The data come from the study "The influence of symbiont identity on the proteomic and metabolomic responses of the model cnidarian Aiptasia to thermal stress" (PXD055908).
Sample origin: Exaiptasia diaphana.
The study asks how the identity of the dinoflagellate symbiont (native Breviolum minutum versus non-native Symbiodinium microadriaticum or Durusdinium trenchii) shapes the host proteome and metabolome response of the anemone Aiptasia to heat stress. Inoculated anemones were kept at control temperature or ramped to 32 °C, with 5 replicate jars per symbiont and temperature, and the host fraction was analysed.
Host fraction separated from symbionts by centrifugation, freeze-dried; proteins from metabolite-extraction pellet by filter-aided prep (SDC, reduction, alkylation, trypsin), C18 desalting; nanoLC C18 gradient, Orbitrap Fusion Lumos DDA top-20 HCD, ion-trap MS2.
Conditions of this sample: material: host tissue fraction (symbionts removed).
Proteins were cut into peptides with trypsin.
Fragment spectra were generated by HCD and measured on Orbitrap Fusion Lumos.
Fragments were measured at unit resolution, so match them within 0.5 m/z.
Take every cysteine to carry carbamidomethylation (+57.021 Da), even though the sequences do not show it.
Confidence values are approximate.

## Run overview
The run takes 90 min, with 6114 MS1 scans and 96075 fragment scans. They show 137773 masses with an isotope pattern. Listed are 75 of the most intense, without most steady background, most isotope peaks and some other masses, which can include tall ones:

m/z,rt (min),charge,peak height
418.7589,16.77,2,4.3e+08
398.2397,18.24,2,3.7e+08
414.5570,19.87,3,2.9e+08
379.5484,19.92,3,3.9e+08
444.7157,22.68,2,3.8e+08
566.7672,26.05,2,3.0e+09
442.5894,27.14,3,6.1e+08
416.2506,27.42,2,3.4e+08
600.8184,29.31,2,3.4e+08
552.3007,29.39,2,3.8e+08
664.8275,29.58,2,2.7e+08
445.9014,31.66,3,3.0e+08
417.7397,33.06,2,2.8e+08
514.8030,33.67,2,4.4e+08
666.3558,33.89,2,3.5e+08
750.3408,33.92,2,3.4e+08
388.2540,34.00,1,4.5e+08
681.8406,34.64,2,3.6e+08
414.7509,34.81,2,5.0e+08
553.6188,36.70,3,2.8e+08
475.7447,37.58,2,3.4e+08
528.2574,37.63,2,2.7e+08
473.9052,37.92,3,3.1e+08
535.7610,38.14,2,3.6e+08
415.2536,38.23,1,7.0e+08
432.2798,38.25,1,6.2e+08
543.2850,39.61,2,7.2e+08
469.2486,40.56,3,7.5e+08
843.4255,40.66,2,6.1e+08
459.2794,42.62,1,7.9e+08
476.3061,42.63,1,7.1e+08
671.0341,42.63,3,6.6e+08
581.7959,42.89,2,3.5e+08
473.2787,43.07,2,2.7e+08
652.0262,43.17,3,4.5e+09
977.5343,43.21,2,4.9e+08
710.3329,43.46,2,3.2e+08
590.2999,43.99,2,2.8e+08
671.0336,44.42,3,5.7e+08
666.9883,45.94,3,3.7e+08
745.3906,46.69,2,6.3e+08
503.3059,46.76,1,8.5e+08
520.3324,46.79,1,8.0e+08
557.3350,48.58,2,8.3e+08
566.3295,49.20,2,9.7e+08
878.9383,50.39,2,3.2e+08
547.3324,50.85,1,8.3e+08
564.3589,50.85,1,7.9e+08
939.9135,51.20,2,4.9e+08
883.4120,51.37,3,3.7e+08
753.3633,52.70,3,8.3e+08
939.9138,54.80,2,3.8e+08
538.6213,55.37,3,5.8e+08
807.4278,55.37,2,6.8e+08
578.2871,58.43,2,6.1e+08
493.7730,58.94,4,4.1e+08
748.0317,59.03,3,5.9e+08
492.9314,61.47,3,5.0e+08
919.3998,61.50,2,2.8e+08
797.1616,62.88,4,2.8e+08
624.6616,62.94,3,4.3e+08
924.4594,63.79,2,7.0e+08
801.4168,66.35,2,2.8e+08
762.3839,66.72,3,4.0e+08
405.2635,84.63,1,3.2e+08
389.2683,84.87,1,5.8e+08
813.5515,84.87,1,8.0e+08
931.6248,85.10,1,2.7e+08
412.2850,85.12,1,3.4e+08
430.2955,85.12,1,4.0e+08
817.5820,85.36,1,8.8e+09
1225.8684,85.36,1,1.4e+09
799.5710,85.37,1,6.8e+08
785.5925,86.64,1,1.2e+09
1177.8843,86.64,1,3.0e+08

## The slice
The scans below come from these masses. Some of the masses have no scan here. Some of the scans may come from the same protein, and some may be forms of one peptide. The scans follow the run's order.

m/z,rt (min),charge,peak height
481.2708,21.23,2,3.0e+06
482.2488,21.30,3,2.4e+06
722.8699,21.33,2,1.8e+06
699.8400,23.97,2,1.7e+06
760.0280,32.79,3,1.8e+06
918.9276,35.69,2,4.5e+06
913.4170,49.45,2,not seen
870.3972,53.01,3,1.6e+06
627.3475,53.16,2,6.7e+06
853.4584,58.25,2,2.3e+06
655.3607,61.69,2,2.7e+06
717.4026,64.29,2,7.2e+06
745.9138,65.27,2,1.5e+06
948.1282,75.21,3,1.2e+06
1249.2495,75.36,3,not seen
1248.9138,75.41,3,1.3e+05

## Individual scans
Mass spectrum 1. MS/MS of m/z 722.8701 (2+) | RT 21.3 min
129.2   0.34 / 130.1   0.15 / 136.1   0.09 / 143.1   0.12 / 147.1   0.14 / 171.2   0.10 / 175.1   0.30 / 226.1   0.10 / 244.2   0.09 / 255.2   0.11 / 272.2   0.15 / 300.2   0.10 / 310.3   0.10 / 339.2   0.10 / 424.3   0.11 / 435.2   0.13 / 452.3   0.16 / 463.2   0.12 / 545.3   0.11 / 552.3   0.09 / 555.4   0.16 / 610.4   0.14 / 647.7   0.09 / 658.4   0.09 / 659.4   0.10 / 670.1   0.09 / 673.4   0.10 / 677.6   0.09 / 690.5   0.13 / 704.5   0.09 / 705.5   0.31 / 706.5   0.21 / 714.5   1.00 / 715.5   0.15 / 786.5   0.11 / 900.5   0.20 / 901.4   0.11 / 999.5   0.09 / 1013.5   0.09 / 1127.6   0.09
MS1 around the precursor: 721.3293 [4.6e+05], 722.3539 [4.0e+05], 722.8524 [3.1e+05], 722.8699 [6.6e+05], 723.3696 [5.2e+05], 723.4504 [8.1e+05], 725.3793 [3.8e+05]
Hits:
#1 RVCEQLNLQER	high, 99%
Fragment annotation: 175.1 = y1, 659.4 = y5, 673.4 = b5, 786.5 = b6, 1013.5 = b8, 129.2 = a1, 545.3 = b4 or y4, 900.5 = y7 or b7

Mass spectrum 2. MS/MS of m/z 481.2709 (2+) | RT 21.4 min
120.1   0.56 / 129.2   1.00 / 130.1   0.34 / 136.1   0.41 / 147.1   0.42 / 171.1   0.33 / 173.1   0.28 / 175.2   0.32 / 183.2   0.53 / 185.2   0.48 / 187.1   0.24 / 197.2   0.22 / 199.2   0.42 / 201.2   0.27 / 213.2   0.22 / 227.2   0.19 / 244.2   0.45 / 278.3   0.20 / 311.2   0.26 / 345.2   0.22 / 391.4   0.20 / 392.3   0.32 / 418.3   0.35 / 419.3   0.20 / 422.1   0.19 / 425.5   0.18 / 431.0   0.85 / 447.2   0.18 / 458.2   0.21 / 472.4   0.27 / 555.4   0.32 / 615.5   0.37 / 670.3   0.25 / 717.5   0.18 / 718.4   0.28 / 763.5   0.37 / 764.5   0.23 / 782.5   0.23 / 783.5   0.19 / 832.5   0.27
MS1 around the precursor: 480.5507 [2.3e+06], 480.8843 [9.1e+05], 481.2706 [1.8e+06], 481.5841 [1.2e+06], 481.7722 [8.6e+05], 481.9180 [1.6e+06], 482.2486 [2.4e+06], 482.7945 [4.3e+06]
Hits:
#1 TPGYVVTPK	high, 99%
Fragment annotation: 147.1 = y1, 244.2 = y2, 345.2 = y3, 763.5 = y7, 431.0 = y8²⁺, 199.2 = b2, 718.4 = b7, 129.2 = y1-H2O, 227.2 = y2-NH3, 171.1 = a2, 472.4 = precursor-H2O²⁺, 136.1 = imm. Y, 764.5 = y7+i

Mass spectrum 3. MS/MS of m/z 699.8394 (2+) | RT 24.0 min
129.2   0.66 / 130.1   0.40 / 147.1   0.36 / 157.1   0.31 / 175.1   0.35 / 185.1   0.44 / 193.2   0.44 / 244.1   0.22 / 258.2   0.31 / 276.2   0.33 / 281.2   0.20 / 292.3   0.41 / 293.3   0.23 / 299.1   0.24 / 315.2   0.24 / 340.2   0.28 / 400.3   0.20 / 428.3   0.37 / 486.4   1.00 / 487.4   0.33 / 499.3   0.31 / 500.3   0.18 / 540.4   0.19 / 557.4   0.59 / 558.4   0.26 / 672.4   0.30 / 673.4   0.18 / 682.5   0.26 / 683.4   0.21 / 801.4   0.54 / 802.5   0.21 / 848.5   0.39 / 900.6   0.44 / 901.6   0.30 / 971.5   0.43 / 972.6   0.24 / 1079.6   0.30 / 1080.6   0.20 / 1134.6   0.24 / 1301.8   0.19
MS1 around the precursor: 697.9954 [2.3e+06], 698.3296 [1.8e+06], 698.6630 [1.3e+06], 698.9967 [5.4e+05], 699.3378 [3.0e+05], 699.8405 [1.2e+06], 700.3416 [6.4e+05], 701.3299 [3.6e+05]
Hits:
#1 PSNEAVEDAPLEK	high, 99%
Fragment annotation: 147.1 = y1, 276.2 = y2, 557.4 = y5, 672.4 = y6, 801.4 = y7, 900.6 = y8, 971.5 = y9, 1301.8 = y12, 185.1 = b2, 299.1 = b3, 428.3 = b4, 499.3 = b5, 129.2 = y1-H2O, 258.2 = y2-H2O, 540.4 = y5-NH3, 281.2 = b3-H2O, 157.1 = a2, 400.3 = a4, 486.4 = y4 or y9²⁺, 558.4 = y5+i, 802.5 = y7+i, 901.6 = y8+i, 972.6 = y9+i

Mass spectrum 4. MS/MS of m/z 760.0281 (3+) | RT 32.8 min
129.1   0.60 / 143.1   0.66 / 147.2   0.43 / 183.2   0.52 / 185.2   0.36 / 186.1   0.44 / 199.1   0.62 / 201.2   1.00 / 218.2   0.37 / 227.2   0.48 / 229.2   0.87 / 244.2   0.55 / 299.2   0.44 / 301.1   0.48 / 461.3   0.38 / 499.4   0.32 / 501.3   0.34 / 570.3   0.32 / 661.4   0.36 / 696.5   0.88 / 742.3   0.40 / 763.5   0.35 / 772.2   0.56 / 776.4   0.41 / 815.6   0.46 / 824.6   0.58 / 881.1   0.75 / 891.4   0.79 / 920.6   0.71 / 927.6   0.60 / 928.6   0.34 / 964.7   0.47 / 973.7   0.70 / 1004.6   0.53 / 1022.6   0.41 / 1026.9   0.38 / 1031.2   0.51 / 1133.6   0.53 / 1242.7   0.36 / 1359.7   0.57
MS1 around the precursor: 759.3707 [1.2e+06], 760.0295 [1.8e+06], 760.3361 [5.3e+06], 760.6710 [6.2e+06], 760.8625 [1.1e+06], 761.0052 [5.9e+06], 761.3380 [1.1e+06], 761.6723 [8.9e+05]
Hits:
#1 PEPDPSNEAVEDAPLEKESPK	fairly high, 90%
Fragment annotation: 147.2 = y1, 244.2 = y2, 927.6 = y8, 1242.7 = y11, 920.6 = y17²⁺, 1026.9 = y19²⁺, 227.2 = b2, 129.1 = y1-H2O, 199.1 = a2, 928.6 = y8+i

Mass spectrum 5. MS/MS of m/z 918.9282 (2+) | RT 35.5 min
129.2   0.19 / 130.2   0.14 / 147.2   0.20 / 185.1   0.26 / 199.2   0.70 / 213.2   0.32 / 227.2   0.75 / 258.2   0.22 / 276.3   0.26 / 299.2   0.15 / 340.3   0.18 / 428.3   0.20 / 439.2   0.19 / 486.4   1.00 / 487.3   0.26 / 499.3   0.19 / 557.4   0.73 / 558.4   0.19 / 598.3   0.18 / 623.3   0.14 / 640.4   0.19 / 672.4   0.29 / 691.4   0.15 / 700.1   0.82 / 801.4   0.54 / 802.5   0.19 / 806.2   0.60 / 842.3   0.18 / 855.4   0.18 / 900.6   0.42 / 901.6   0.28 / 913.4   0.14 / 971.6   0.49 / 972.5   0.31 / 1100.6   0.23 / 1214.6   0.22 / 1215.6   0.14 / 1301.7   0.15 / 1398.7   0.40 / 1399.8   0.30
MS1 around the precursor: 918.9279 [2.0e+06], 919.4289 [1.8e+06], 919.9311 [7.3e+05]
Against scan 3, the neutral mass is about 438.18 Da heavier. The peaks in common include that scan's y1, y2, y5, y6, y7, y8, y9 and y12. Shifted by that mass: that scan's b2 to 623.3 (b6 here).
Hits:
#1 PEPDPSNEAVEDAPLEK	high, 99%
Fragment annotation: 147.2 = y1, 276.3 = y2, 486.4 = y4, 557.4 = y5, 672.4 = y6, 801.4 = y7, 900.6 = y8, 971.6 = y9, 1100.6 = y10, 1214.6 = y11, 1301.7 = y12, 1398.7 = y13, 700.1 = y13²⁺, 806.2 = y15²⁺, 227.2 = b2, 439.2 = b4, 623.3 = b6, 129.2 = y1-H2O, 258.2 = y2-H2O, 199.2 = a2, 487.3 = y4+i, 558.4 = y5+i, 802.5 = y7+i, 901.6 = y8+i, 972.5 = y9+i, 1215.6 = y11+i, 1399.8 = y13+i

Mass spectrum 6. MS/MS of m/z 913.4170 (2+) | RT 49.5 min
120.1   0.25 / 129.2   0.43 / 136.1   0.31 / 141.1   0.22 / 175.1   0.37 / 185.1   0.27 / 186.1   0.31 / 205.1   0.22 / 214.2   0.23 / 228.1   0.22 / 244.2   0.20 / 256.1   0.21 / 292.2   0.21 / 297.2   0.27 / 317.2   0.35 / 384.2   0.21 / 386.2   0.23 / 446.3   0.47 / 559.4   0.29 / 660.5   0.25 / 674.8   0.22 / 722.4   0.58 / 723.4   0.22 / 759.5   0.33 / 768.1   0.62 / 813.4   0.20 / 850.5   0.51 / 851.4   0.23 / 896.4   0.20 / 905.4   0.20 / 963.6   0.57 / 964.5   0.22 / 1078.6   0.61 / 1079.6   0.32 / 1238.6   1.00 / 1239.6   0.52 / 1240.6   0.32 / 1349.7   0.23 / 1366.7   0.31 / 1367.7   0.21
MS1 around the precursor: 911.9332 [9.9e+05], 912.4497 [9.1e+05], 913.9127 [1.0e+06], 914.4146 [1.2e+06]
Hits:
#1 GM[Oxidation]SPAQCDLQYLEAAR	high, 99%
Fragment annotation: 175.1 = y1, 317.2 = y3, 446.3 = y4, 559.4 = y5, 722.4 = y6, 850.5 = y7, 963.6 = y8, 1078.6 = y9, 1238.6 = y10, 1366.7 = y11, 768.1 = y13²⁺, 205.1 = b2, 292.2 = b3, 228.1 = y2-H2O, 1349.7 = y11-NH3, 136.1 = imm. Y, 723.4 = y6+i, 851.4 = y7+i, 964.5 = y8+i, 1079.6 = y9+i, 1239.6 = y10+i, 1367.7 = y11+i

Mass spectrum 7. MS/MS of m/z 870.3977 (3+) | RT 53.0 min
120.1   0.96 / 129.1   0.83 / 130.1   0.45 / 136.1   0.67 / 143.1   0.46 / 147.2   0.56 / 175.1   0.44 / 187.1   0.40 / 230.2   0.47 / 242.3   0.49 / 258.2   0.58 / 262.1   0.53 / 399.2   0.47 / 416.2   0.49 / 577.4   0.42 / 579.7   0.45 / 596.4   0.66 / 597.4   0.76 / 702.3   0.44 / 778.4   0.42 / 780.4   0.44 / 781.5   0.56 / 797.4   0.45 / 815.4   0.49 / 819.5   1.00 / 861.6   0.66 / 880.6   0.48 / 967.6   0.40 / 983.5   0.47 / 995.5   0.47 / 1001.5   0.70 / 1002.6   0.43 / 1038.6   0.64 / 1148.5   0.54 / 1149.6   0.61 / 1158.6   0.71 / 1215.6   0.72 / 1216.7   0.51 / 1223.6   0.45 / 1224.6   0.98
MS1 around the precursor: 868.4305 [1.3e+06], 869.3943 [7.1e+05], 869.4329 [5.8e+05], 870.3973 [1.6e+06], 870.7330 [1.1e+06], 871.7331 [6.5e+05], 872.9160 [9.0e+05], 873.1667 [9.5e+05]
Hits:
#1 EHTGNYLEGM[Oxidation]VFGPNQTEDLVDK	fairly high, 90%
Fragment annotation: 147.2 = y1, 262.1 = y2, 819.5 = y7, 1158.6 = y10, 1215.6 = y11, 702.3 = b6, 815.4 = b7, 1001.5 = b9, 1148.5 = b10, 129.1 = y1-H2O, 797.4 = b7-H2O, 983.5 = b9-H2O, 120.1 = imm. F, 136.1 = imm. Y, 1002.6 = b9+i, 1216.7 = y11+i

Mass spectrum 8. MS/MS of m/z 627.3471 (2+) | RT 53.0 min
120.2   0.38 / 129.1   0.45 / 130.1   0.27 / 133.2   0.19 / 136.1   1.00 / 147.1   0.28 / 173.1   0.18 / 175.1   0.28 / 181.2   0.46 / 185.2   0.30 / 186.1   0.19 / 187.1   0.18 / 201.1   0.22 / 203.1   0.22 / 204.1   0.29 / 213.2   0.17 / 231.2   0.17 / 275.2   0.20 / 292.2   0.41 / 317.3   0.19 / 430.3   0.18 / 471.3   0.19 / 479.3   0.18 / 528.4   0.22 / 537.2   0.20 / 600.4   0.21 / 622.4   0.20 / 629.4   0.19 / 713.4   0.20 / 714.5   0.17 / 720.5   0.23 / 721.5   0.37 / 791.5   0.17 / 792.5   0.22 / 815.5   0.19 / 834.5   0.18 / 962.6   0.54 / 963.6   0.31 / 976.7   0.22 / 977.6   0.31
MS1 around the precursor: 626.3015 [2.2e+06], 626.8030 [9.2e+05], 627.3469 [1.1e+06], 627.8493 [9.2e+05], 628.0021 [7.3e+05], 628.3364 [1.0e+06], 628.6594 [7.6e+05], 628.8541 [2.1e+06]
Hits:
#1 YQFNTGLIIGK	high, 99%
Fragment annotation: 147.1 = y1, 204.1 = y2, 317.3 = y3, 430.3 = y4, 600.4 = y6, 815.5 = y8, 962.6 = y9, 292.2 = b2, 129.1 = y1-H2O, 275.2 = b2-NH3, 120.2 = imm. F, 963.6 = y9+i

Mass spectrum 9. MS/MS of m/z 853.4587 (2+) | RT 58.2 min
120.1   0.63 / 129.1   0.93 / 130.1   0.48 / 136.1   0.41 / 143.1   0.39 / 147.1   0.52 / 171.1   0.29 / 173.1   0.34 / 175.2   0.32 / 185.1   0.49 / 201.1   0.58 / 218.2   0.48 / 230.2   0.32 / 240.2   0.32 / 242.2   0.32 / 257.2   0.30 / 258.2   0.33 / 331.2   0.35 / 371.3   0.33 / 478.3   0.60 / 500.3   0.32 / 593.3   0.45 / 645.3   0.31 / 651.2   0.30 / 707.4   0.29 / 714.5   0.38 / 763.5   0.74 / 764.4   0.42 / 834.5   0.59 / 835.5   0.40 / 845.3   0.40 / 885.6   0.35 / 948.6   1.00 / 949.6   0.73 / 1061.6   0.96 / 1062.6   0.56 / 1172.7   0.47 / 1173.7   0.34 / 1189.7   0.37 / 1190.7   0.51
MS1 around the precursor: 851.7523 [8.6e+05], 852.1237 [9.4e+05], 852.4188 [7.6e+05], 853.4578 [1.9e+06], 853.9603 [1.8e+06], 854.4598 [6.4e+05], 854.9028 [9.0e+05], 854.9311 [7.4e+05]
Hits:
#1 LSSTQQLNAGIDFLAK	high, 99%
Fragment annotation: 147.1 = y1, 218.2 = y2, 331.2 = y3, 478.3 = y4, 593.3 = y5, 763.5 = y7, 834.5 = y8, 948.6 = y9, 1061.6 = y10, 1189.7 = y11, 201.1 = b2, 645.3 = b6, 129.1 = y1-H2O, 371.3 = b4-H2O, 500.3 = b5-NH3, 173.1 = a2, 120.1 = imm. F, 764.4 = y7+i, 835.5 = y8+i, 949.6 = y9+i, 1062.6 = y10+i

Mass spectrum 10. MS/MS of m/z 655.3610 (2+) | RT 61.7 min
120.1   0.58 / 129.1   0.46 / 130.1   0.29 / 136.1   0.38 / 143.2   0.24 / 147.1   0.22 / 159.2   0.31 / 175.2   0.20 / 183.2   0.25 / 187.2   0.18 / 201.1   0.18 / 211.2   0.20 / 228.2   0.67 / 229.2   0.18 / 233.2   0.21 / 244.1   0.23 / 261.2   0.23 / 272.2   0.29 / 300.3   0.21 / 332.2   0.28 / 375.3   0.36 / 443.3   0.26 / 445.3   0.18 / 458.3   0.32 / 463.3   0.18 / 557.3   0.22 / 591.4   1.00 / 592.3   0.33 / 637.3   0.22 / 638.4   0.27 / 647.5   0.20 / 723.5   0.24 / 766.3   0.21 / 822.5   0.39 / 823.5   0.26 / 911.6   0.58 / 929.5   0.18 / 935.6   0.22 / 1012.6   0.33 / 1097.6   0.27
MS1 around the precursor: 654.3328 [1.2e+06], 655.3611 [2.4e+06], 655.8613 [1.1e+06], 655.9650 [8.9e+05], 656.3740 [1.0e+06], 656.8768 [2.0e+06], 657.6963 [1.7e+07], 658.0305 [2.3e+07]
Hits:
#1 LNFIVDYIANK	high, 99%
Fragment annotation: 147.1 = y1, 261.2 = y2, 332.2 = y3, 445.3 = y4, 723.5 = y6, 822.5 = y7, 935.6 = y8, 228.2 = b2, 375.3 = b3, 129.1 = y1-H2O, 244.1 = y2-NH3, 591.4 = y5-NH3, 211.2 = b2-NH3, 120.1 = imm. F, 136.1 = imm. Y, 592.3 = y5-NH3+i, 823.5 = y7+i

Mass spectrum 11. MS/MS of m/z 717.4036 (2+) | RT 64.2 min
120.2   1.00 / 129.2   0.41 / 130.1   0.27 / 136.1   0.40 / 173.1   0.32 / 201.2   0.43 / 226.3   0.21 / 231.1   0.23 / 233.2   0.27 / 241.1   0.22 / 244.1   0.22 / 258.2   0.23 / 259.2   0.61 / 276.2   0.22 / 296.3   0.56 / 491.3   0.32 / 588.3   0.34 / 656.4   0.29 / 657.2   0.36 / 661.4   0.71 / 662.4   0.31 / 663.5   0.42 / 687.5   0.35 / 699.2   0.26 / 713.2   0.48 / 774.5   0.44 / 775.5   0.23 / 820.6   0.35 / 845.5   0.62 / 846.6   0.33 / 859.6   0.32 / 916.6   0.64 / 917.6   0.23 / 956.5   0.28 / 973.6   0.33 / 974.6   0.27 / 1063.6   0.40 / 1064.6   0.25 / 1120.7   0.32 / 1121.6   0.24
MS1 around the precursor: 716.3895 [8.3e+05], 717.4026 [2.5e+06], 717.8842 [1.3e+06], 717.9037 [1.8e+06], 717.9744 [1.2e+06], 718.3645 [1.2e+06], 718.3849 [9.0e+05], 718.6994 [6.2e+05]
Hits:
#1 ISLFQAIGLSEQK	high, 98%
Fragment annotation: 491.3 = y4, 661.4 = y6, 774.5 = y7, 845.5 = y8, 973.6 = y9, 1120.7 = y10, 201.2 = b2, 129.2 = y1-H2O, 258.2 = y2-NH3, 956.5 = y9-NH3, 296.3 = b3-H2O, 173.1 = a2, 120.2 = imm. F, 662.4 = y6+i, 775.5 = y7+i, 846.6 = y8+i, 1121.6 = y10+i

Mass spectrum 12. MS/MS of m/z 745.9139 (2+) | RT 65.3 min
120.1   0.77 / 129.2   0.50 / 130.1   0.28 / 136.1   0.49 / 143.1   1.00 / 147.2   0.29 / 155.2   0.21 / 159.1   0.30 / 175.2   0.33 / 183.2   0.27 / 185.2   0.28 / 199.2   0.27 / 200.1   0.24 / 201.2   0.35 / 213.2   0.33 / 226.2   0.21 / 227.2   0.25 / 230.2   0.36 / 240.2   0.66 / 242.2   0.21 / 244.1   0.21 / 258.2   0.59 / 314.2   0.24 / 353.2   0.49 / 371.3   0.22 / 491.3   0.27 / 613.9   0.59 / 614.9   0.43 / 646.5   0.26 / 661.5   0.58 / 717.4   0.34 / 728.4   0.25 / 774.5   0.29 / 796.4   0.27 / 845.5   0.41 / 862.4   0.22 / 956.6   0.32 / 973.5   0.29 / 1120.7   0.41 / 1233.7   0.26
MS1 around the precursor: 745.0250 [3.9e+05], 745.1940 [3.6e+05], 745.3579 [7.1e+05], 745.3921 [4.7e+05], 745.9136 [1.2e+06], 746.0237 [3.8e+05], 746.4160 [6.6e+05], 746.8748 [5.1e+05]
Hits: no peptide assigned

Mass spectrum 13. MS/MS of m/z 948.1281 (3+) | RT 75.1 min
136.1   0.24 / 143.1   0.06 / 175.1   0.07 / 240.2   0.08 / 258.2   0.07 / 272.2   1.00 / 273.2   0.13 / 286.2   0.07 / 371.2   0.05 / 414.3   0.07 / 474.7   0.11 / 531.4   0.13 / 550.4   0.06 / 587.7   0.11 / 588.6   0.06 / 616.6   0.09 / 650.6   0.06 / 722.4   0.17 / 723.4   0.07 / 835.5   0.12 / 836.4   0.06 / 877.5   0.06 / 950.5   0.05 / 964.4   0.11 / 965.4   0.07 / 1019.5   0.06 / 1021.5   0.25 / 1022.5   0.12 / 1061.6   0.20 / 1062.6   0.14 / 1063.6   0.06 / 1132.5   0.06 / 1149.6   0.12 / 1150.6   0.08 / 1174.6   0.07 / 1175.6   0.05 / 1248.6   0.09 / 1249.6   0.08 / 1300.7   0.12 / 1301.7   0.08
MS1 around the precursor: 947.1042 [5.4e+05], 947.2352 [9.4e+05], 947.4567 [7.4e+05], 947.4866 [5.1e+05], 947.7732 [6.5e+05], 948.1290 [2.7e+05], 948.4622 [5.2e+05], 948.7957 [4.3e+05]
Hits:
#1 LPCSFGSQALLGSYIVQGELGDYDPR	high, 99%
Fragment annotation: 175.1 = y1, 272.2 = y2, 550.4 = y4, 722.4 = y6, 835.5 = y7, 964.4 = y8, 1021.5 = y9, 1149.6 = y10, 1248.6 = y11, 371.2 = b3, 877.5 = b8, 474.7 = b9²⁺, 1061.6 = b10, 531.4 = b10²⁺, 1174.6 = b11, 616.6 = b12²⁺, 1132.5 = y10-NH3, 1300.7 = b13-H2O, 136.1 = imm. Y, 723.4 = y6+i, 836.4 = y7+i, 965.4 = y8+i, 1022.5 = y9+i, 1062.6 = b10+i, 1150.6 = y10+i, 1175.6 = b11+i, 1249.6 = y11+i

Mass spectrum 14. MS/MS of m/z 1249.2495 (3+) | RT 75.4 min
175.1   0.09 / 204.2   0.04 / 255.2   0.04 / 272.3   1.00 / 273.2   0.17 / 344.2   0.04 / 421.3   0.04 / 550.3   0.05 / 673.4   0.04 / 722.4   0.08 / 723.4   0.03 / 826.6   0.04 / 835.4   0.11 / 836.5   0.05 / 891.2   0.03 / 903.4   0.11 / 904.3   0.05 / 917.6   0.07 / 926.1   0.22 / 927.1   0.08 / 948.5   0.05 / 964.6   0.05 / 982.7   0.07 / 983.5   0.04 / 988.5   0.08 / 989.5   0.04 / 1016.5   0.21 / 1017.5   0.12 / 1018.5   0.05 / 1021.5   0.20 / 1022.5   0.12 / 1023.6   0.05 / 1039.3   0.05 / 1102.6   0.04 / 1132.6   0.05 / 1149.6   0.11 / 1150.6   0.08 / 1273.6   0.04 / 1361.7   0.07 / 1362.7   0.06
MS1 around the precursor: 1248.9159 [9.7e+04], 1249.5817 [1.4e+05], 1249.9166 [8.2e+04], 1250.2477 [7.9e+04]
Hits:
#1 DDINCERLPCSFGSQALLGSYIVQGELGDYDPR as its M+1 isotope	high, 98%
Fragment annotation: 175.1 = y1, 272.3 = y2, 550.3 = y4, 722.4 = y6, 835.4 = y7, 964.6 = y8, 1021.5 = y9, 1149.6 = y10, 1361.7 = y12, 344.2 = b3, 903.4 = b7, 1016.5 = b8, 1273.6 = b10, 826.6 = b14²⁺, 926.1 = b16²⁺, 982.7 = b17²⁺, 255.2 = y2-NH3, 1132.6 = y10-NH3, 988.5 = a8, 723.4 = y6+i, 836.5 = y7+i, 904.3 = b7+i, 1017.5 = b8+i, 1022.5 = y9+i, 1150.6 = y10+i

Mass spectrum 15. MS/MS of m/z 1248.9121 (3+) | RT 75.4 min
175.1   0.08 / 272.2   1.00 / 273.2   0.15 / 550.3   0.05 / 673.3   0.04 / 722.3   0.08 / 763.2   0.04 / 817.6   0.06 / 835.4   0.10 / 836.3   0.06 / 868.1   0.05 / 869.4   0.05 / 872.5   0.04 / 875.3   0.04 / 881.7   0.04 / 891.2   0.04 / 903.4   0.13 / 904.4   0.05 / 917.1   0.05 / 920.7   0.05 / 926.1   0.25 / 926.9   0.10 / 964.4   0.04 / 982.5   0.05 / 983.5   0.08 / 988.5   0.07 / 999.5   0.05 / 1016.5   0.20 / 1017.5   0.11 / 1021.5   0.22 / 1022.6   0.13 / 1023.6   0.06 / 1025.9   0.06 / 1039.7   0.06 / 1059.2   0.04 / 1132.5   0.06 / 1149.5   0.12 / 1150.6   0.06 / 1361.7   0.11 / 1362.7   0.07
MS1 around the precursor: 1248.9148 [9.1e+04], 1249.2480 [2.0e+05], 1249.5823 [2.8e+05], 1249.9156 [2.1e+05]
Relative to scan 13, this peptide measures about 902.35 Da heavier. Recurring here: that scan's y1, y2, y4, y6, y7, y8, y9 and y10. Moved by the same mass, divided by the ion's charge: scan 13's b9²⁺ to 926.1 (b16²⁺ here), b10²⁺ to 982.5 (b17²⁺ here).
Hits:
#1 DDINCERLPCSFGSQALLGSYIVQGELGDYDPR	fairly high, 90%
Fragment annotation: 175.1 = y1, 272.2 = y2, 550.3 = y4, 722.3 = y6, 835.4 = y7, 964.4 = y8, 1021.5 = y9, 1149.5 = y10, 1361.7 = y12, 983.5 = y18²⁺, 903.4 = b7, 1016.5 = b8, 926.1 = b16²⁺, 982.5 = b17²⁺, 1132.5 = y10-NH3, 999.5 = b8-NH3, 917.1 = b16-H2O²⁺, 988.5 = a8, 836.3 = y7+i, 904.4 = b7+i, 1017.5 = b8+i, 1022.6 = y9+i, 1150.6 = y10+i

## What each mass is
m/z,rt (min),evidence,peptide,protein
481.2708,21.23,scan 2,TPGYVVTPK,glutamine--tRNA ligase (A0A913YMV0)
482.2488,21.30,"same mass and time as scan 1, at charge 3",RVCEQLNLQER,FERM domain-containing protein (A0A913WV74)
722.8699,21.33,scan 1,RVCEQLNLQER,FERM domain-containing protein (A0A913WV74)
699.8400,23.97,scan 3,PSNEAVEDAPLEK,FERM domain-containing protein (A0A913WV74)
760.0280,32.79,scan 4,PEPDPSNEAVEDAPLEKESPK,FERM domain-containing protein (A0A913WV74)
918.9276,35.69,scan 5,PEPDPSNEAVEDAPLEK,FERM domain-containing protein (A0A913WV74)
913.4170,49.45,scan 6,GM[Oxidation]SPAQCDLQYLEAAR,FERM domain-containing protein (A0A913WV74)
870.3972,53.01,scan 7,EHTGNYLEGM[Oxidation]VFGPNQTEDLVDK,FERM domain-containing protein (A0A913WV74)
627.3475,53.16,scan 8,YQFNTGLIIGK,glutamine--tRNA ligase (A0A913YMV0)
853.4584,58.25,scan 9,LSSTQQLNAGIDFLAK,glutamine--tRNA ligase (A0A913YMV0)
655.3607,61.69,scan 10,LNFIVDYIANK,glutamine--tRNA ligase (A0A913YMV0)
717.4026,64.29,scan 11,ISLFQAIGLSEQK,glutamine--tRNA ligase (A0A913YMV0)
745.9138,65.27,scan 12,unknown,-
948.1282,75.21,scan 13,LPCSFGSQALLGSYIVQGELGDYDPR,FERM domain-containing protein (A0A913WV74)
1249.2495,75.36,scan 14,DDINCERLPCSFGSQALLGSYIVQGELGDYDPR as its M+1 isotope,FERM domain-containing protein (A0A913WV74)
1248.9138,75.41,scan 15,DDINCERLPCSFGSQALLGSYIVQGELGDYDPR,FERM domain-containing protein (A0A913WV74)

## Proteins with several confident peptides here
- Scans 1, 3, 4, 5, 6, 7, 13, 14 and 15: 8 peptides of FERM domain-containing protein (A0A913WV74). These scans cover residues 2-22, 57-67, 129-184 and 194-209 of its 966 residues.
- Scans 2, 8, 9, 10 and 11: 5 peptides of glutamine--tRNA ligase (A0A913YMV0). These scans cover residues 32-44, 94-104, 106-121, 168-178 and 344-352 of its 902 residues.